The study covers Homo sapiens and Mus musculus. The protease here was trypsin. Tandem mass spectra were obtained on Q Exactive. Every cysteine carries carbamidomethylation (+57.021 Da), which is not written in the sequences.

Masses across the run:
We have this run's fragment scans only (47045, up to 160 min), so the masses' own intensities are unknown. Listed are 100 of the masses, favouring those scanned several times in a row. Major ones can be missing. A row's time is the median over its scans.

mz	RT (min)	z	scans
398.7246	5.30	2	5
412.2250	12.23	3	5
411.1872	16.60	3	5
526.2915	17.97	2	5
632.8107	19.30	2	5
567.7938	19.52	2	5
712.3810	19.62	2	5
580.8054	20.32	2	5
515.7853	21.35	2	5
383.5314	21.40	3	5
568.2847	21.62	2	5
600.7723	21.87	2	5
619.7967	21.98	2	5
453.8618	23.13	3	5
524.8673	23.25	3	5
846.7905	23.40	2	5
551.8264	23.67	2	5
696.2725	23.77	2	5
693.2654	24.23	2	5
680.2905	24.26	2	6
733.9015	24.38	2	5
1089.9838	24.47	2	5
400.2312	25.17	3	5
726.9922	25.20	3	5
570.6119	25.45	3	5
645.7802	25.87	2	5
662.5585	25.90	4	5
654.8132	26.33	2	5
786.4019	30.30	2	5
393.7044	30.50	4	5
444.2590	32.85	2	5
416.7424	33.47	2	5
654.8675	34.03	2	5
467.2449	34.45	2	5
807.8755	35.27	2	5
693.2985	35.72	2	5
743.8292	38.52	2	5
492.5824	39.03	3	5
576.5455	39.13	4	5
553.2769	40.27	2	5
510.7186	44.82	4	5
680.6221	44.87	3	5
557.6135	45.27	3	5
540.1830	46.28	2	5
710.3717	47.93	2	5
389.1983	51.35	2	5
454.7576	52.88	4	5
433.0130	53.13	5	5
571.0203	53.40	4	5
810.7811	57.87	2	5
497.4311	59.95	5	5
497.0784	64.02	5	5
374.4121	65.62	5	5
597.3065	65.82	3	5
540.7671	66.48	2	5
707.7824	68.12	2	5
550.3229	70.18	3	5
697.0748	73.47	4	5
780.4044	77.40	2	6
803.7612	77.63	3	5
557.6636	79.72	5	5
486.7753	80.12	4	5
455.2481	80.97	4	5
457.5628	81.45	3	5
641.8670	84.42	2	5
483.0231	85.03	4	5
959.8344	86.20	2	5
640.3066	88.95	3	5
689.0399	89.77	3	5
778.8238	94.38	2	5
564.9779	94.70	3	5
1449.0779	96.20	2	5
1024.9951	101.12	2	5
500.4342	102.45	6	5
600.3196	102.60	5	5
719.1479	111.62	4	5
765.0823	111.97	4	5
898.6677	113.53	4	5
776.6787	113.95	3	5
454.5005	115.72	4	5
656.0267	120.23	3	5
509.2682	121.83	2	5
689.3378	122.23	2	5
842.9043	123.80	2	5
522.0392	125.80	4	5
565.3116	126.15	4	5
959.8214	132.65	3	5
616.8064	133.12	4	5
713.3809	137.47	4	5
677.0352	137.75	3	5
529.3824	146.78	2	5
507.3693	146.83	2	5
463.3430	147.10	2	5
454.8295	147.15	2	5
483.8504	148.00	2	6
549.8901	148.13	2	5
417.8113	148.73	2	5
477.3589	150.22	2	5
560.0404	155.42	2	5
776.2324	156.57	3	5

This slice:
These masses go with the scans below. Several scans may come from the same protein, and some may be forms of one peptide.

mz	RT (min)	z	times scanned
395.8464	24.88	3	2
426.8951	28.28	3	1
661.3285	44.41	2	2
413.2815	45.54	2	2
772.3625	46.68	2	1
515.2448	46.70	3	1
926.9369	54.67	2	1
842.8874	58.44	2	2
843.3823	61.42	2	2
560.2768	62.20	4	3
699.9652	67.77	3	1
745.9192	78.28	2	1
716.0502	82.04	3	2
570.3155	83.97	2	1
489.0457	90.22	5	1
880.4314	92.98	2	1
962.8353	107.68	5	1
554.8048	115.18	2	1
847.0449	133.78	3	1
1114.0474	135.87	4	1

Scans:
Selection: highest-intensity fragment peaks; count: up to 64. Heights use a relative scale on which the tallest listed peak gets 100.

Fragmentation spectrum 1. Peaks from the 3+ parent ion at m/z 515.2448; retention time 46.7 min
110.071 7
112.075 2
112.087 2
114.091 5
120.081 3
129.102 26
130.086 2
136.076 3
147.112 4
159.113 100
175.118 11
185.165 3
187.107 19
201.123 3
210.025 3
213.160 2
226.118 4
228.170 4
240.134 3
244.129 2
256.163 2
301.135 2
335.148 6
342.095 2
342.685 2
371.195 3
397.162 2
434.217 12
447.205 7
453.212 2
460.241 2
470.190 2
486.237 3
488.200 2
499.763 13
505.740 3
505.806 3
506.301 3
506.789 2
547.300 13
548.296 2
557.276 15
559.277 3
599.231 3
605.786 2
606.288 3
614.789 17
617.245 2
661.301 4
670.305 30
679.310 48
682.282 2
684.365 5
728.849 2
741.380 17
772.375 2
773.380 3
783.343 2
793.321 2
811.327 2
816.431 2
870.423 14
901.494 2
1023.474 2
Assigned peaks: y1 at 175.12; y2 at 335.15; y3 at 434.22; y4 at 547.30; y5 at 684.37; y5 2+ at 342.69; y6 at 741.38; y6 2+ at 371.20; y7 at 870.42; y8 2+ at 499.76; y9 2+ at 557.28; y10 2+ at 614.79; y11 2+ at 679.31; y11 3+ at 453.21; y12 2+ at 728.85; b2 at 187.11; y10-H2O 2+ at 605.79; y11-H2O 2+ at 670.31; a2 at 159.11; internal LV-CO at 185.17; internal LV at 213.16; internal DK at 244.13; internal EDDK at 488.20; imm H at 110.07; imm R-NH3 at 112.09; y10-H2O 2+ 13C at 606.29
Potential peptides:
#1 SVEDDKEGHLVCR [99%]

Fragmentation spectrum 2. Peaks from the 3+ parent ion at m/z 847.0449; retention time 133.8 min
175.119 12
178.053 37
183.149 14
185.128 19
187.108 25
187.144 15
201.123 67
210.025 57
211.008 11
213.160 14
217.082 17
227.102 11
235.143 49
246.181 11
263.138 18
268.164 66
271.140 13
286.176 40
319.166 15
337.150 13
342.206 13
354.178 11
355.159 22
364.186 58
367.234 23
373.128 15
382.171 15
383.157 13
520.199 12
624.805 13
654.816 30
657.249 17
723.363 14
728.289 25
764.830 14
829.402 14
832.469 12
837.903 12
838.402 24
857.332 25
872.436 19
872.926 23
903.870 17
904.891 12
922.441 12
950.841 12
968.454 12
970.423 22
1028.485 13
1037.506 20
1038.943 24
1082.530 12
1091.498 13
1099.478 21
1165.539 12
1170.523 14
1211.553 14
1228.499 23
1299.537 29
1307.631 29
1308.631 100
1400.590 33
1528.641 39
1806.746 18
Assigned peaks: y3 at 373.13; y4 at 520.20; y5 at 657.25; y6 at 728.29; y7 at 857.33; y8 at 970.42; y9 at 1099.48; y10 at 1228.50; y11 at 1299.54; y12 at 1400.59; y14 at 1528.64; y14 2+ at 764.83; y16 at 1806.75; y16 2+ at 903.87; y19 2+ at 1038.94; b2 at 201.12; b3 at 364.19; internal VGN at 271.14
Potential peptides:
#1 SIYVGNVDYGATAEELEAHFHGC [99%]

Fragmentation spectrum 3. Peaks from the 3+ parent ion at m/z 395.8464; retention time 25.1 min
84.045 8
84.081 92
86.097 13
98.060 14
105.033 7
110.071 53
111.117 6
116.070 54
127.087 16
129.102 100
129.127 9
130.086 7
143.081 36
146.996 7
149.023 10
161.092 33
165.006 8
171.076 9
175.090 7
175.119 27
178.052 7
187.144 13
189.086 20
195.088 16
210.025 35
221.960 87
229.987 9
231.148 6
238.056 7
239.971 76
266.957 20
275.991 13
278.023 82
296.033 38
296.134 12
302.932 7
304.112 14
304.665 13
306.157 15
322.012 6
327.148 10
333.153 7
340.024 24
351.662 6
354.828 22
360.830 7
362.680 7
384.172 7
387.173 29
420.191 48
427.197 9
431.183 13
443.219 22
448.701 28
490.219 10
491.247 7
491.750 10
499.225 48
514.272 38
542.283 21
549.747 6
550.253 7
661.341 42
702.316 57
Assigned peaks: y1 at 175.12; y2 at 306.16; y3 at 443.22; y4 at 542.28; y5 at 702.32; y5 2+ at 351.66; y6 2+ at 420.19; y7 2+ at 448.70; y8 2+ at 499.23; y8 3+ at 333.15; y9 2+ at 549.75; b2 at 189.09; y8-H2O 2+ at 490.22; b2-H2O at 171.08; a2 at 161.09; internal TGH at 296.13; imm H at 110.07; y9 2+ 13C at 550.25
Potential peptides:
#1 STTGHCVHMR [99%]

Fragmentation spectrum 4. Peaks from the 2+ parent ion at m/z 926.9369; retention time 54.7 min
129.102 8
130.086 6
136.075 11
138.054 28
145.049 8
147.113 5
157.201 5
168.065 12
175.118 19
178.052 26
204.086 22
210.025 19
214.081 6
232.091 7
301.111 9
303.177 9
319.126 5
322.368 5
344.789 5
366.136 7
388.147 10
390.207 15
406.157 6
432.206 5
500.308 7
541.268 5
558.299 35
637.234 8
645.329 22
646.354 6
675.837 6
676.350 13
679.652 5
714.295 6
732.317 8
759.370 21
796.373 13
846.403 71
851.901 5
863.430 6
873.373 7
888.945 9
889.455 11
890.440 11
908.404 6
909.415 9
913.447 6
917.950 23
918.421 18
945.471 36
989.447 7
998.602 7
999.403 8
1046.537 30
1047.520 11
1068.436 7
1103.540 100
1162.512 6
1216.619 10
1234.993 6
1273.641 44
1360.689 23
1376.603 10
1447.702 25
Assigned peaks: y1 at 175.12; y2 at 303.18; y3 at 390.21; y5 at 558.30; y6 at 645.33; y7 at 759.37; y8 at 846.40; y9 at 945.47; y10 at 1046.54; y11 at 1103.54; y12 at 1216.62; y13 at 1273.64; y14 at 1360.69; y15 at 1447.70; b3 at 232.09; b4 at 319.13; b5 at 406.16; b8 at 637.23; b11 at 908.40; y5-NH3 at 541.27; b3-H2O at 214.08; b4-H2O at 301.11; b5-H2O at 388.15; b9-H2O at 732.32; b12-H2O at 989.45; parent-NH3 2+ at 918.42
Potential peptides:
#1 SSGSSSSGLGTVSNSPASQR [99%]

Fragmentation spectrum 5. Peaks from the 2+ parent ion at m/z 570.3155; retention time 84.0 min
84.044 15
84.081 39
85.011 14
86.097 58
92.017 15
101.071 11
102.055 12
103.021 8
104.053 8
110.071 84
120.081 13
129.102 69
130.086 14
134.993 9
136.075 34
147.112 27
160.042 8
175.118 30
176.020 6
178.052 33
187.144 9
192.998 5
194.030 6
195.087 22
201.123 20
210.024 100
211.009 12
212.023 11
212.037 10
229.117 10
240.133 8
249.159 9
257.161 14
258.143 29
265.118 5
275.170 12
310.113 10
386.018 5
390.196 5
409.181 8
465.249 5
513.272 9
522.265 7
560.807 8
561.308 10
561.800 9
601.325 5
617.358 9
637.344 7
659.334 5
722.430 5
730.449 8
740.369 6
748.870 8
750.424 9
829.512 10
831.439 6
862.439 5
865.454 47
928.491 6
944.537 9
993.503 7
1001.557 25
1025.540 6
Assigned peaks: y1 at 147.11; y2 at 275.17; y3 at 390.20; b5 at 637.34; b6 at 750.42; b7 at 865.45; b8 at 993.50; y1-H2O at 129.10; y1-NH3 at 130.09; y2-H2O at 257.16; y2-NH3 at 258.14; a6 at 722.43; parent-H2O 2+ at 561.31; parent-NH3 2+ at 561.80; imm Q-NH3 at 84.04; imm K-NH3 at 84.08; imm L/I at 86.10; imm Q at 101.07; imm F at 120.08; imm Y at 136.08
Potential peptides:
#1 YRVFALDQK [95%]

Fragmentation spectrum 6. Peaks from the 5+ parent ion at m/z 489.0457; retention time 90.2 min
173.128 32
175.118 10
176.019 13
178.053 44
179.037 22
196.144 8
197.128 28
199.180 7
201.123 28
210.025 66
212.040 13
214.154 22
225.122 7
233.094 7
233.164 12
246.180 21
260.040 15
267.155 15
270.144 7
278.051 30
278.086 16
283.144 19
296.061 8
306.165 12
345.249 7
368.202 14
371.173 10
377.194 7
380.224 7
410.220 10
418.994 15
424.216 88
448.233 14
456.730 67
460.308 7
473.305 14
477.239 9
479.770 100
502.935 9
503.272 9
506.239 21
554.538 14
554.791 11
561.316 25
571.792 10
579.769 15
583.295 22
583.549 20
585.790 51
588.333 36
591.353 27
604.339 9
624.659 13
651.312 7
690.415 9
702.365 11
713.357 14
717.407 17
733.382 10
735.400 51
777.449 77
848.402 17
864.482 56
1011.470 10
Assigned peaks: y5 at 604.34; y7 at 848.40; y8 at 1011.47; y8 2+ at 506.24; y9 2+ at 579.77; b6 at 733.38; b8 2+ at 424.22; b8 3+ at 283.14; b11 2+ at 585.79
Potential peptides:
#1 GRRPEHGGPPELFYDETEARK [90%]

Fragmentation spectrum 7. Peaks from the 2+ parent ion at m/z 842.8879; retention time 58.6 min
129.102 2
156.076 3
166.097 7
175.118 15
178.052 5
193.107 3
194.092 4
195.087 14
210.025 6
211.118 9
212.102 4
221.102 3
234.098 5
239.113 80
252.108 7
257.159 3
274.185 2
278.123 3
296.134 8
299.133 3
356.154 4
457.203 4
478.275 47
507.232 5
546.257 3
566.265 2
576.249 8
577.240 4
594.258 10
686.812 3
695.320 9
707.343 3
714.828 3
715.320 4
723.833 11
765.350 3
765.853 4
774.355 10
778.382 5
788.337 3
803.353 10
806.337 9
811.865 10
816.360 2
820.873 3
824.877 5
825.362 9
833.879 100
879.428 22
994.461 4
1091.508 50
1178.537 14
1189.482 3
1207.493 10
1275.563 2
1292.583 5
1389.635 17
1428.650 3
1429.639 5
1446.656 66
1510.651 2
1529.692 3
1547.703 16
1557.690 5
Assigned peaks: y1 at 175.12; y2 at 274.19; y4 at 478.28; y6 at 707.34; y7 at 778.38; y8 at 879.43; y9 at 994.46; y10 at 1091.51; y10 2+ at 546.26; y11 at 1178.54; y12 at 1292.58; y13 at 1389.64; y13 2+ at 695.32; y14 at 1446.66; y14 2+ at 723.83; y15 at 1547.70; y15 2+ at 774.36; b2 at 239.11; b3 at 296.13; b5 at 507.23; b6 at 594.26; b8 at 806.34; b12 at 1207.49; b15 at 1510.65; y2-NH3 at 257.16; y12-NH3 at 1275.56; y13-NH3 2+ at 686.81; y14-H2O at 1428.65; y14-NH3 at 1429.64; y14-H2O 2+ at 714.83; y14-NH3 2+ at 715.32; y15-H2O at 1529.69; y15-H2O 2+ at 765.35; b2-H2O at 221.10; b3-H2O at 278.12; b6-H2O at 576.25; b6-NH3 at 577.24; b12-H2O at 1189.48; a2 at 211.12; a6 at 566.27; parent-H2O 2+ at 833.88; internal PN at 212.10; internal PNS at 299.13; internal GPNS at 356.15; y15-H2O 2+ 13C at 765.85
Potential peptides:
#1 HTGPNSPDTANDGFVR [99%]

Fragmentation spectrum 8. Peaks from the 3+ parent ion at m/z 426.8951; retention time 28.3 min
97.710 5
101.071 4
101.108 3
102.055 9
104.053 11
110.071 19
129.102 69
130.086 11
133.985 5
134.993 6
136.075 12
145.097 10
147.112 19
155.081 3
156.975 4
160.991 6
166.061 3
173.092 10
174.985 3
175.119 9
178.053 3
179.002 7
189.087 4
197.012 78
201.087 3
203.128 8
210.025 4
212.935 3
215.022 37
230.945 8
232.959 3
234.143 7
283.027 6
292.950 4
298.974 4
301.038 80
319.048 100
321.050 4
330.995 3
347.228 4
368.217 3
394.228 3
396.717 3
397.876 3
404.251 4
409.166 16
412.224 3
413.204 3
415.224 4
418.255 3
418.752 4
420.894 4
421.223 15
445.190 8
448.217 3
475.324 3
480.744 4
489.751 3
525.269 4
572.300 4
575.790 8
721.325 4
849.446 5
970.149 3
Assigned peaks: y1 at 147.11; y2 at 234.14; y3 at 347.23; y4 at 475.32; y7 at 849.45; y8 2+ at 489.75; y9 2+ at 525.27; y10 2+ at 575.79; y1-H2O at 129.10; y1-NH3 at 130.09; y8-H2O 2+ at 480.74; b4-H2O at 412.22; b4-NH3 at 413.20; a1 at 101.11; parent-H2O 3+ at 420.89; parent-NH3 3+ at 421.22; imm E at 102.06; imm M at 104.05
Potential peptides:
#1 KTAEMNEKLSK [99%]

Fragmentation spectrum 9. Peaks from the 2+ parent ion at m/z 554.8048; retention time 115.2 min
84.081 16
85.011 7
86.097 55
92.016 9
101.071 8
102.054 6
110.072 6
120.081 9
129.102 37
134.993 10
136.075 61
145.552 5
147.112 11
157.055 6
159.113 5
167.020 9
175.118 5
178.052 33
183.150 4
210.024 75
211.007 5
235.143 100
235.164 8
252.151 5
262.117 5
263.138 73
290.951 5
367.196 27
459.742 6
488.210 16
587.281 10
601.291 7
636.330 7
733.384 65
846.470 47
Assigned peaks: y1 at 147.11; y5 at 636.33; y6 at 733.38; y6 2+ at 367.20; y7 at 846.47; b2 at 263.14; y1-H2O at 129.10; a2 at 235.14; internal NF at 262.12; internal PNFE at 488.21; internal PNFEV at 587.28; imm K-NH3 at 84.08; imm L/I at 86.10; imm E at 102.05; imm F at 120.08; imm Y at 136.08
Potential peptides:
#1 YVLPNFEVK [70%]

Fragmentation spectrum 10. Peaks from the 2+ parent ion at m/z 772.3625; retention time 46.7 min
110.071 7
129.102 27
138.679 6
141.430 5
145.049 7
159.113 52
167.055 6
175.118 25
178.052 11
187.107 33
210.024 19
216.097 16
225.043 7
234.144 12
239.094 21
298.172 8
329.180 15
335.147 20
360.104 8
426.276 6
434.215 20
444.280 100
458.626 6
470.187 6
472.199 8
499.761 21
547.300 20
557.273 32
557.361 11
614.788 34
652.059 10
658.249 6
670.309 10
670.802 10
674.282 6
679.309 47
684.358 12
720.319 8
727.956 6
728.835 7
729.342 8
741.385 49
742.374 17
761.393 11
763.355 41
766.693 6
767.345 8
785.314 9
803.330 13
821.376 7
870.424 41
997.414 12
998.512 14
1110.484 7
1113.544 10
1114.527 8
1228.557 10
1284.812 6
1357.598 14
Same neutral mass as scan 1, at another charge and at about the same time. Recurring here: scan 1's y5, y6, y7, y8 2+, y9 2+, y10 2+, y11 2+ and y12 2+.
Assigned peaks: y1 at 175.12; y2 at 335.15; y3 at 434.22; y4 at 547.30; y5 at 684.36; y6 at 741.39; y7 at 870.42; y8 at 998.51; y8 2+ at 499.76; y9 at 1113.54; y9 2+ at 557.27; y10 at 1228.56; y10 2+ at 614.79; y11 at 1357.60; y11 2+ at 679.31; y12 2+ at 728.84; b2 at 187.11; b7 at 803.33; b9 at 997.41; b10 at 1110.48; y11-H2O 2+ at 670.31; y11-NH3 2+ at 670.80; y12-NH3 2+ at 720.32; b7-H2O at 785.31; a2 at 159.11; parent-H2O 2+ at 763.36; internal EDD at 360.10; imm H at 110.07; y12 2+ 13C at 729.34
Potential peptides:
#1 SVEDDKEGHLVCR [99%]

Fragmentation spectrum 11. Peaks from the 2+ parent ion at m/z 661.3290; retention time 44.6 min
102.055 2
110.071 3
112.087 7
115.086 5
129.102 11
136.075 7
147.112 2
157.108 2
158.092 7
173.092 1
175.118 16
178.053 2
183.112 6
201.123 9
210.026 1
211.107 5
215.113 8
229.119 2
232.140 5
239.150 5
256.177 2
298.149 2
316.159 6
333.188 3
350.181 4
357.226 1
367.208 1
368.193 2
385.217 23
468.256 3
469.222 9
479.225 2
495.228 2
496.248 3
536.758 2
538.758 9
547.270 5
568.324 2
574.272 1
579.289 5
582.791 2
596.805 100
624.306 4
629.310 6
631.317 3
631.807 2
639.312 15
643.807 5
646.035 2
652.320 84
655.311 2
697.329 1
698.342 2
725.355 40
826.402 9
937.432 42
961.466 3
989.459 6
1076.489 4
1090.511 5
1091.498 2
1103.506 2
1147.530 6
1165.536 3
Assigned peaks: y1 at 175.12; y2 at 232.14; y3 at 333.19; y4 at 496.25; y5 at 624.31; y6 at 725.36; y8 at 937.43; y8 2+ at 469.22; y9 2+ at 547.27; y10 2+ at 596.81; b2 at 229.12; b3 at 385.22; b6 at 698.34; b7 at 826.40; b8 at 989.46; b9 at 1090.51; b10 at 1147.53; b10 2+ at 574.27; y1-H2O at 157.11; y1-NH3 at 158.09; y2-NH3 at 215.11; y3-NH3 at 316.16; y4-NH3 at 479.23; y9-NH3 2+ at 538.76; b2-H2O at 211.11; b3-H2O at 367.21; b3-NH3 at 368.19; b5-H2O at 579.29; b9-H2O 2+ at 536.76; a1 at 102.06; a2 at 201.12; a3 at 357.23; a8 at 961.47; parent-H2O 2+ at 652.32; internal VR at 256.18; internal VRPD at 468.26; imm R-NH3 at 112.09; imm Y at 136.08
Potential peptides:
#1 EVRPDTQYTGR [99%]

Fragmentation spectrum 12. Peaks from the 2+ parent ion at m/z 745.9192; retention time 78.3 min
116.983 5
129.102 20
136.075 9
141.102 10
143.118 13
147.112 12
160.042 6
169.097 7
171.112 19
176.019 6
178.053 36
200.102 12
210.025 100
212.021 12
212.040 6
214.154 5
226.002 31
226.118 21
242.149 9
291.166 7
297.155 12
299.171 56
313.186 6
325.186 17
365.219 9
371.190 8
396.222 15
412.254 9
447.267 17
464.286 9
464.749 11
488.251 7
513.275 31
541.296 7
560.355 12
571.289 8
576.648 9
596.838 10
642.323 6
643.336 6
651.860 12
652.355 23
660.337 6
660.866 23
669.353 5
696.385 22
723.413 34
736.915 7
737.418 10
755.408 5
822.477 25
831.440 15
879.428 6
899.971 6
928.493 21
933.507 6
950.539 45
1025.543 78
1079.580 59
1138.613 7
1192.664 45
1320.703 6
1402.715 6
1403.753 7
Assigned peaks: y1 at 147.11; y3 at 291.17; y4 at 447.27; y5 at 560.36; y6 at 723.41; y7 at 822.48; y8 at 950.54; y9 at 1079.58; y10 at 1192.66; y10 2+ at 596.84; y11 2+ at 660.87; y12 2+ at 696.39; b2 at 171.11; b3 at 299.17; b4 at 412.25; b5 at 541.30; b6 at 669.35; y1-H2O at 129.10; y8-NH3 at 933.51; y11-H2O 2+ at 651.86; y11-NH3 2+ at 652.36; a2 at 143.12; parent-H2O 2+ at 736.92; internal AQ at 200.10; internal QL-CO at 214.15; internal QL at 242.15; internal AQL at 313.19; internal QLE at 371.19; imm Y at 136.08; parent-H2O 2+ 13C at 737.42
Potential peptides:
#1 VAQLEQVYIRGSK [99%]

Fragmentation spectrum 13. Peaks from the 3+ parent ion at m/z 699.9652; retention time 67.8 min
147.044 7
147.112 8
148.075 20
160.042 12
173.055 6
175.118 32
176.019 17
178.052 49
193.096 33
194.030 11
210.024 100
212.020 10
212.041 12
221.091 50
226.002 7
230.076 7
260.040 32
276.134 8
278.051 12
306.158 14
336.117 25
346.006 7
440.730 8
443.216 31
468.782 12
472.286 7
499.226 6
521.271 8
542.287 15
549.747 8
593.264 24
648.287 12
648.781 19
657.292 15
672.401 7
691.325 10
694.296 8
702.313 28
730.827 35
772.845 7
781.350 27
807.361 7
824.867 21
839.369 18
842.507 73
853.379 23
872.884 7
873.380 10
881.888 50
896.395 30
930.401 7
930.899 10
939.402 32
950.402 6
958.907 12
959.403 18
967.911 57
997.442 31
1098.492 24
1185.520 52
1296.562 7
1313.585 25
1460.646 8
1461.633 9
Compared with scan 3, the neutral mass is about 912.36 Da heavier. Shared peaks include scan 3's y1, y2, y3, y4, y5, y8 2+ and y9 2+.
Assigned peaks: y1 at 175.12; y2 at 306.16; y3 at 443.22; y4 at 542.29; y5 at 702.31; y6 at 839.37; y7 at 896.40; y8 at 997.44; y8 2+ at 499.23; y9 at 1098.49; y9 2+ at 549.75; y10 at 1185.52; y10 2+ at 593.26; y11 at 1313.59; y11 2+ at 657.29; y12 at 1460.65; y12 2+ at 730.83; y13 2+ at 781.35; y14 2+ at 824.87; y15 2+ at 853.38; y16 2+ at 881.89; y17 2+ at 939.40; y18 2+ at 967.91; b2 at 221.09; b3 at 336.12; y11-NH3 at 1296.56; y11-H2O 2+ at 648.29; y11-NH3 2+ at 648.78; y16-H2O 2+ at 872.88; y16-NH3 2+ at 873.38; y17-H2O 2+ at 930.40; y18-H2O 2+ at 958.91; y18-NH3 2+ at 959.40; a2 at 193.10; parent-NH3 3+ at 694.30; internal GD at 173.06; internal GDG at 230.08; internal FQ at 276.13; y17-H2O 2+ 13C at 930.90
Potential peptides:
#1 YGDGGSTFQSTTGHCVHMR [99%]

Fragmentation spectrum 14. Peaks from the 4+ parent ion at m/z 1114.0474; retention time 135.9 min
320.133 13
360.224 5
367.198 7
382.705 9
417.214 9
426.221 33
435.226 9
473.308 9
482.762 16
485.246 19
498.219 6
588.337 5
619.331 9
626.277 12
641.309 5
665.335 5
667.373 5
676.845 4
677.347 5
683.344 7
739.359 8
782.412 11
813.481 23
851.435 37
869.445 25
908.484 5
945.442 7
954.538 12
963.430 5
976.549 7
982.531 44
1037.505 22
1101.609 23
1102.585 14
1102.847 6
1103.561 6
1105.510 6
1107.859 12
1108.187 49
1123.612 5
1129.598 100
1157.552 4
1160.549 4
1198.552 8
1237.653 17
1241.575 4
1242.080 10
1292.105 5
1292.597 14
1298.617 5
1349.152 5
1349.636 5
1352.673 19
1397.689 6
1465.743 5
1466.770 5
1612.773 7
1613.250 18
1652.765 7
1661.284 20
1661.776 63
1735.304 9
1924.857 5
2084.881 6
Assigned peaks: nothing assigned
Potential peptides: not identified

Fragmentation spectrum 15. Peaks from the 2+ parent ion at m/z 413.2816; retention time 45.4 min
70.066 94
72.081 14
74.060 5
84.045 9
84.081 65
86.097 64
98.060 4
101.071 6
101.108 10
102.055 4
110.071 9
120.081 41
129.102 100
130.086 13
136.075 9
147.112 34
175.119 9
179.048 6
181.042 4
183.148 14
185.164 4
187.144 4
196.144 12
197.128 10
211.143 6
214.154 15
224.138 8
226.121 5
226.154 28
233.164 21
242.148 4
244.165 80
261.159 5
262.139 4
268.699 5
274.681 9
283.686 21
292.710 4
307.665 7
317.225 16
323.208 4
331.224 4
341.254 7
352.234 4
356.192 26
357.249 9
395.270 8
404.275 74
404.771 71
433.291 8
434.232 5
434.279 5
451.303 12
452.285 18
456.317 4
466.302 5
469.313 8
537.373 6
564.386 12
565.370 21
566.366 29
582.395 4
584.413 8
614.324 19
Assigned peaks: y1 at 147.11; y2 at 244.17; y3 at 357.25; y4 at 456.32; y5 at 584.41; y5 2+ at 292.71; b2 at 242.15; b4 at 469.31; b5 at 582.40; y1-H2O at 129.10; y1-NH3 at 130.09; b2-H2O at 224.14; b3-H2O at 352.23; b4-H2O at 451.30; b4-NH3 at 452.29; b4-H2O 2+ at 226.15; b5-H2O at 564.39; b5-NH3 at 565.37; b6-H2O 2+ at 331.22; a1 at 101.07; a2 at 214.15; parent-H2O 2+ at 404.28; parent-NH3 2+ at 404.77; internal IP-CO at 183.15; internal IP at 211.14; internal IKV at 341.25; imm P at 70.07; imm V at 72.08; imm Q-NH3 at 84.05; imm K-NH3 at 84.08; imm L/I at 86.10; imm K at 101.11
Potential peptides:
#1 QIKVIPK [98%]

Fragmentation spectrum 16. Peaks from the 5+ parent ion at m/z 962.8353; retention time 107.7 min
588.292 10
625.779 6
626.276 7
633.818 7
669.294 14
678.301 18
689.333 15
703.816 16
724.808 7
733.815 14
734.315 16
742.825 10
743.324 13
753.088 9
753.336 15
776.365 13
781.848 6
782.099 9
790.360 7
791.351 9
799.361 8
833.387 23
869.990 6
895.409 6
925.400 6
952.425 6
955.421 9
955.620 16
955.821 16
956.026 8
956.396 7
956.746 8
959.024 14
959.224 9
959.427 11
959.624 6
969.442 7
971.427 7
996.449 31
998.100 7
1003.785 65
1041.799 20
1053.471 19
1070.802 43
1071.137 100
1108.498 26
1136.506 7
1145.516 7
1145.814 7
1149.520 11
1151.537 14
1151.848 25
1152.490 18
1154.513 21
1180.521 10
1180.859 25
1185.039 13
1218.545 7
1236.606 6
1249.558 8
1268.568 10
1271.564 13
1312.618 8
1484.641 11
Assigned peaks: nothing assigned
Potential peptides: unassigned

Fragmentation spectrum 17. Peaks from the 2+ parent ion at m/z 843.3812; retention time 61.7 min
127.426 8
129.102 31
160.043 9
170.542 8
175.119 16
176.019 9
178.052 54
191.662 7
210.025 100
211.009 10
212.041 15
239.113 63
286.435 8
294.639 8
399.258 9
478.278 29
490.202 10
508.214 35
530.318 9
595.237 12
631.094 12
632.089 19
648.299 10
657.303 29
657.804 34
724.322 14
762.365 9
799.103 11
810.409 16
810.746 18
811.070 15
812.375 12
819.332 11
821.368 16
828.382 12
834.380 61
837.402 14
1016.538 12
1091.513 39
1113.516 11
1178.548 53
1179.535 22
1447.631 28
Compared with scan 7, this peptide measures about 0.99 Da heavier. Shared peaks include that scan's b2, y1, y4, y10 and y11. Shifted by that mass, divided by the ion's charge: that scan's b5 to 508.21, b6 to 595.24, y14 to 1447.63, y14 2+ to 724.32.
Assigned peaks: y1 at 175.12; y4 at 478.28; y10 at 1091.51; y11 at 1178.55; y14 at 1447.63; y14 2+ at 724.32; b2 at 239.11; b5 at 508.21; b6 at 595.24; b10 2+ at 490.20; parent-H2O 2+ at 834.38
Potential peptides:
#1 HTGPN[Deamidated]SPDTANDGFVR [80%]

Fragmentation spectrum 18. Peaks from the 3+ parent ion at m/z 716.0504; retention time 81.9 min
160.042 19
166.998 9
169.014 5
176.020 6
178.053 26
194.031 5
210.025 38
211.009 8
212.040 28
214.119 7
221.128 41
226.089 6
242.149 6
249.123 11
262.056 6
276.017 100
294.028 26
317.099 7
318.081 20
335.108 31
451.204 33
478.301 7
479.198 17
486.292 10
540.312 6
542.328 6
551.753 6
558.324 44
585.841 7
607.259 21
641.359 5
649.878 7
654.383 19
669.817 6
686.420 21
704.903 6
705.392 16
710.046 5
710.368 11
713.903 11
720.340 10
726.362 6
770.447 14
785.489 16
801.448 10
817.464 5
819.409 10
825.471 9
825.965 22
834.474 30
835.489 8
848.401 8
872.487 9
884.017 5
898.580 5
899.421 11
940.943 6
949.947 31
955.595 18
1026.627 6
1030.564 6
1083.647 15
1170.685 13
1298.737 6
Assigned peaks: y7 at 848.40; b9 at 1083.65; b9 2+ at 542.33; b10 at 1170.69; b10 2+ at 585.84; b11 at 1298.74; b11 2+ at 649.88; b11-NH3 2+ at 641.36; parent-H2O 3+ at 710.05; parent-NH3 3+ at 710.37
Potential peptides:
#1 IERVKVKTESQDPTSSWR [60%]

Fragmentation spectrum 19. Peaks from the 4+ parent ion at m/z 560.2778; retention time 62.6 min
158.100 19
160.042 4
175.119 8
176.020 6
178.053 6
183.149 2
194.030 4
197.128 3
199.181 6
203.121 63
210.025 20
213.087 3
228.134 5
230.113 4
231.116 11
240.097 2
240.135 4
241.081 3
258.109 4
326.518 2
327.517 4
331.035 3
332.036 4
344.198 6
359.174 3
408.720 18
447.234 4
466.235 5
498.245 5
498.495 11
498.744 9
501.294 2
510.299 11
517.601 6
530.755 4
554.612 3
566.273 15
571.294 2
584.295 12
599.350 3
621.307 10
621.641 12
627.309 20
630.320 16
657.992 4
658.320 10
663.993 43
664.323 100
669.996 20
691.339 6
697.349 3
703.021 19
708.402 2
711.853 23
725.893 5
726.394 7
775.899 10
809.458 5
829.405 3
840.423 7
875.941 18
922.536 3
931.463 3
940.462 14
Assigned peaks: y1 at 175.12; y5 2+ at 344.20; y6 2+ at 408.72; y7 at 931.46; y7 2+ at 466.24; y8 2+ at 530.76; y9 2+ at 566.27; y10 2+ at 630.32; y11 2+ at 711.85; y12 2+ at 775.90; y12 3+ at 517.60; y13 2+ at 840.42; y14 2+ at 875.94; y14 3+ at 584.30; y15 2+ at 940.46; y15 3+ at 627.31; y16 3+ at 670.00; y17 3+ at 703.02; b2 at 231.12; b3 at 359.17; y4-NH3 at 571.29; a2 at 203.12; internal VQ at 228.13; internal QE-CO at 230.11; internal QE-H2O at 240.10; internal QE at 258.11
Potential peptides:
#1 MVQEAEKYKAEDEVQRER [99%]

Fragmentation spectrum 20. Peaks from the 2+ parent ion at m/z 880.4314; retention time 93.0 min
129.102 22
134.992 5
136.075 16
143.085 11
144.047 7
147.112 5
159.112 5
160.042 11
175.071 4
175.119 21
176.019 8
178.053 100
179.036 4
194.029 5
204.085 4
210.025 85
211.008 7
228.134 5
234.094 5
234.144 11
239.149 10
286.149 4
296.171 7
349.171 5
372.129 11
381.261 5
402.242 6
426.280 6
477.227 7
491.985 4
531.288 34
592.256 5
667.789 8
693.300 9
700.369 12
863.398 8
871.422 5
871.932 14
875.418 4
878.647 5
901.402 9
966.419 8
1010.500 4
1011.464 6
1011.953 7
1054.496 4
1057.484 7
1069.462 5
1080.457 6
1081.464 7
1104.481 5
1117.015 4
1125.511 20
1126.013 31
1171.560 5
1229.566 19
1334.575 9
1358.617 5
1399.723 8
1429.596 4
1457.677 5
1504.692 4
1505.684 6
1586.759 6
Assigned peaks: y1 at 175.12; y3 at 402.24; y4 at 531.29; y11 at 1334.58; y11 2+ at 667.79; y13 at 1504.69; b4 at 426.28; b11 at 1229.57; b12 at 1358.62; b13 at 1457.68; y2-NH3 at 286.15; b2-NH3 at 239.15; b3-NH3 at 296.17; parent-H2O 2+ at 871.42; y13 13C at 1505.68
Potential peptides:
#1 VRGLPWSCSADEVQR [90%]

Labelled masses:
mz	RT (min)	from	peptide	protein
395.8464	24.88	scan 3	STTGHCVHMR	HNRNPH1 (or a close relative)
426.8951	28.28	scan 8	KTAEMNEKLSK	SMARCA5
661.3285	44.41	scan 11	EVRPDTQYTGR	BUD23
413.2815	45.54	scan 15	QIKVIPK	PABPN1 (or a close relative)
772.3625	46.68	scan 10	SVEDDKEGHLVCR	CLK3
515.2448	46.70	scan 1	SVEDDKEGHLVCR	CLK3
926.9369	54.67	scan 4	SSGSSSSGLGTVSNSPASQR	PHF8
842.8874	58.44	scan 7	HTGPNSPDTANDGFVR	HNRNPH1 (or a close relative)
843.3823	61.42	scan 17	HTGPN[Deamidated]SPDTANDGFVR (uncertain)	HNRNPH1 (or a close relative), if the peptide is right
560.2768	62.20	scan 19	MVQEAEKYKAEDEVQRER	HSPA1A
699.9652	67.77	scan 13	YGDGGSTFQSTTGHCVHMR	HNRNPH1
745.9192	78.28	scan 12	VAQLEQVYIRGSK	SNRPD3
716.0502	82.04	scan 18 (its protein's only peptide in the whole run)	IERVKVKTESQDPTSSWR (uncertain)	BLTP1, if the peptide is right (rests on one peptide)
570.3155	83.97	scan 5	YRVFALDQK	C4A (or a close relative)
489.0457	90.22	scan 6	GRRPEHGGPPELFYDETEARK	BUD23
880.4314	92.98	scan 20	VRGLPWSCSADEVQR	HNRNPH1
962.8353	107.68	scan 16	not assigned	-
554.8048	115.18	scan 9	YVLPNFEVK (uncertain)	C4A (or a close relative), if the peptide is right
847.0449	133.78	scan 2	SIYVGNVDYGATAEELEAHFHGC	PABPN1 (or a close relative)
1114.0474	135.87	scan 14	not assigned	-

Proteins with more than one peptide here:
- Scans 2 and 15: 2 peptides of Polyadenylate-binding protein 2 (PABPN1, Q86U42). These scans cover residues 173-195 and 241-247 of its 306 residues. Each could also come from a close relative.
- Scans 3, 7, 13 and 20: 4 peptides of Heterogeneous nuclear ribonucleoprotein H (HNRNPH1, P31943). These scans cover residues 15-29, 99-114 and 276-294 of its 449 residues. 2 of the peptides could also come from a close relative. Scan 17 may belong here too.
- Scans 6 and 11: 2 peptides of 18S rRNA (guanine-N(7))-methyltransferase (BUD23, O43709). These scans cover residues 5-25 and 265-275 of its 281 residues.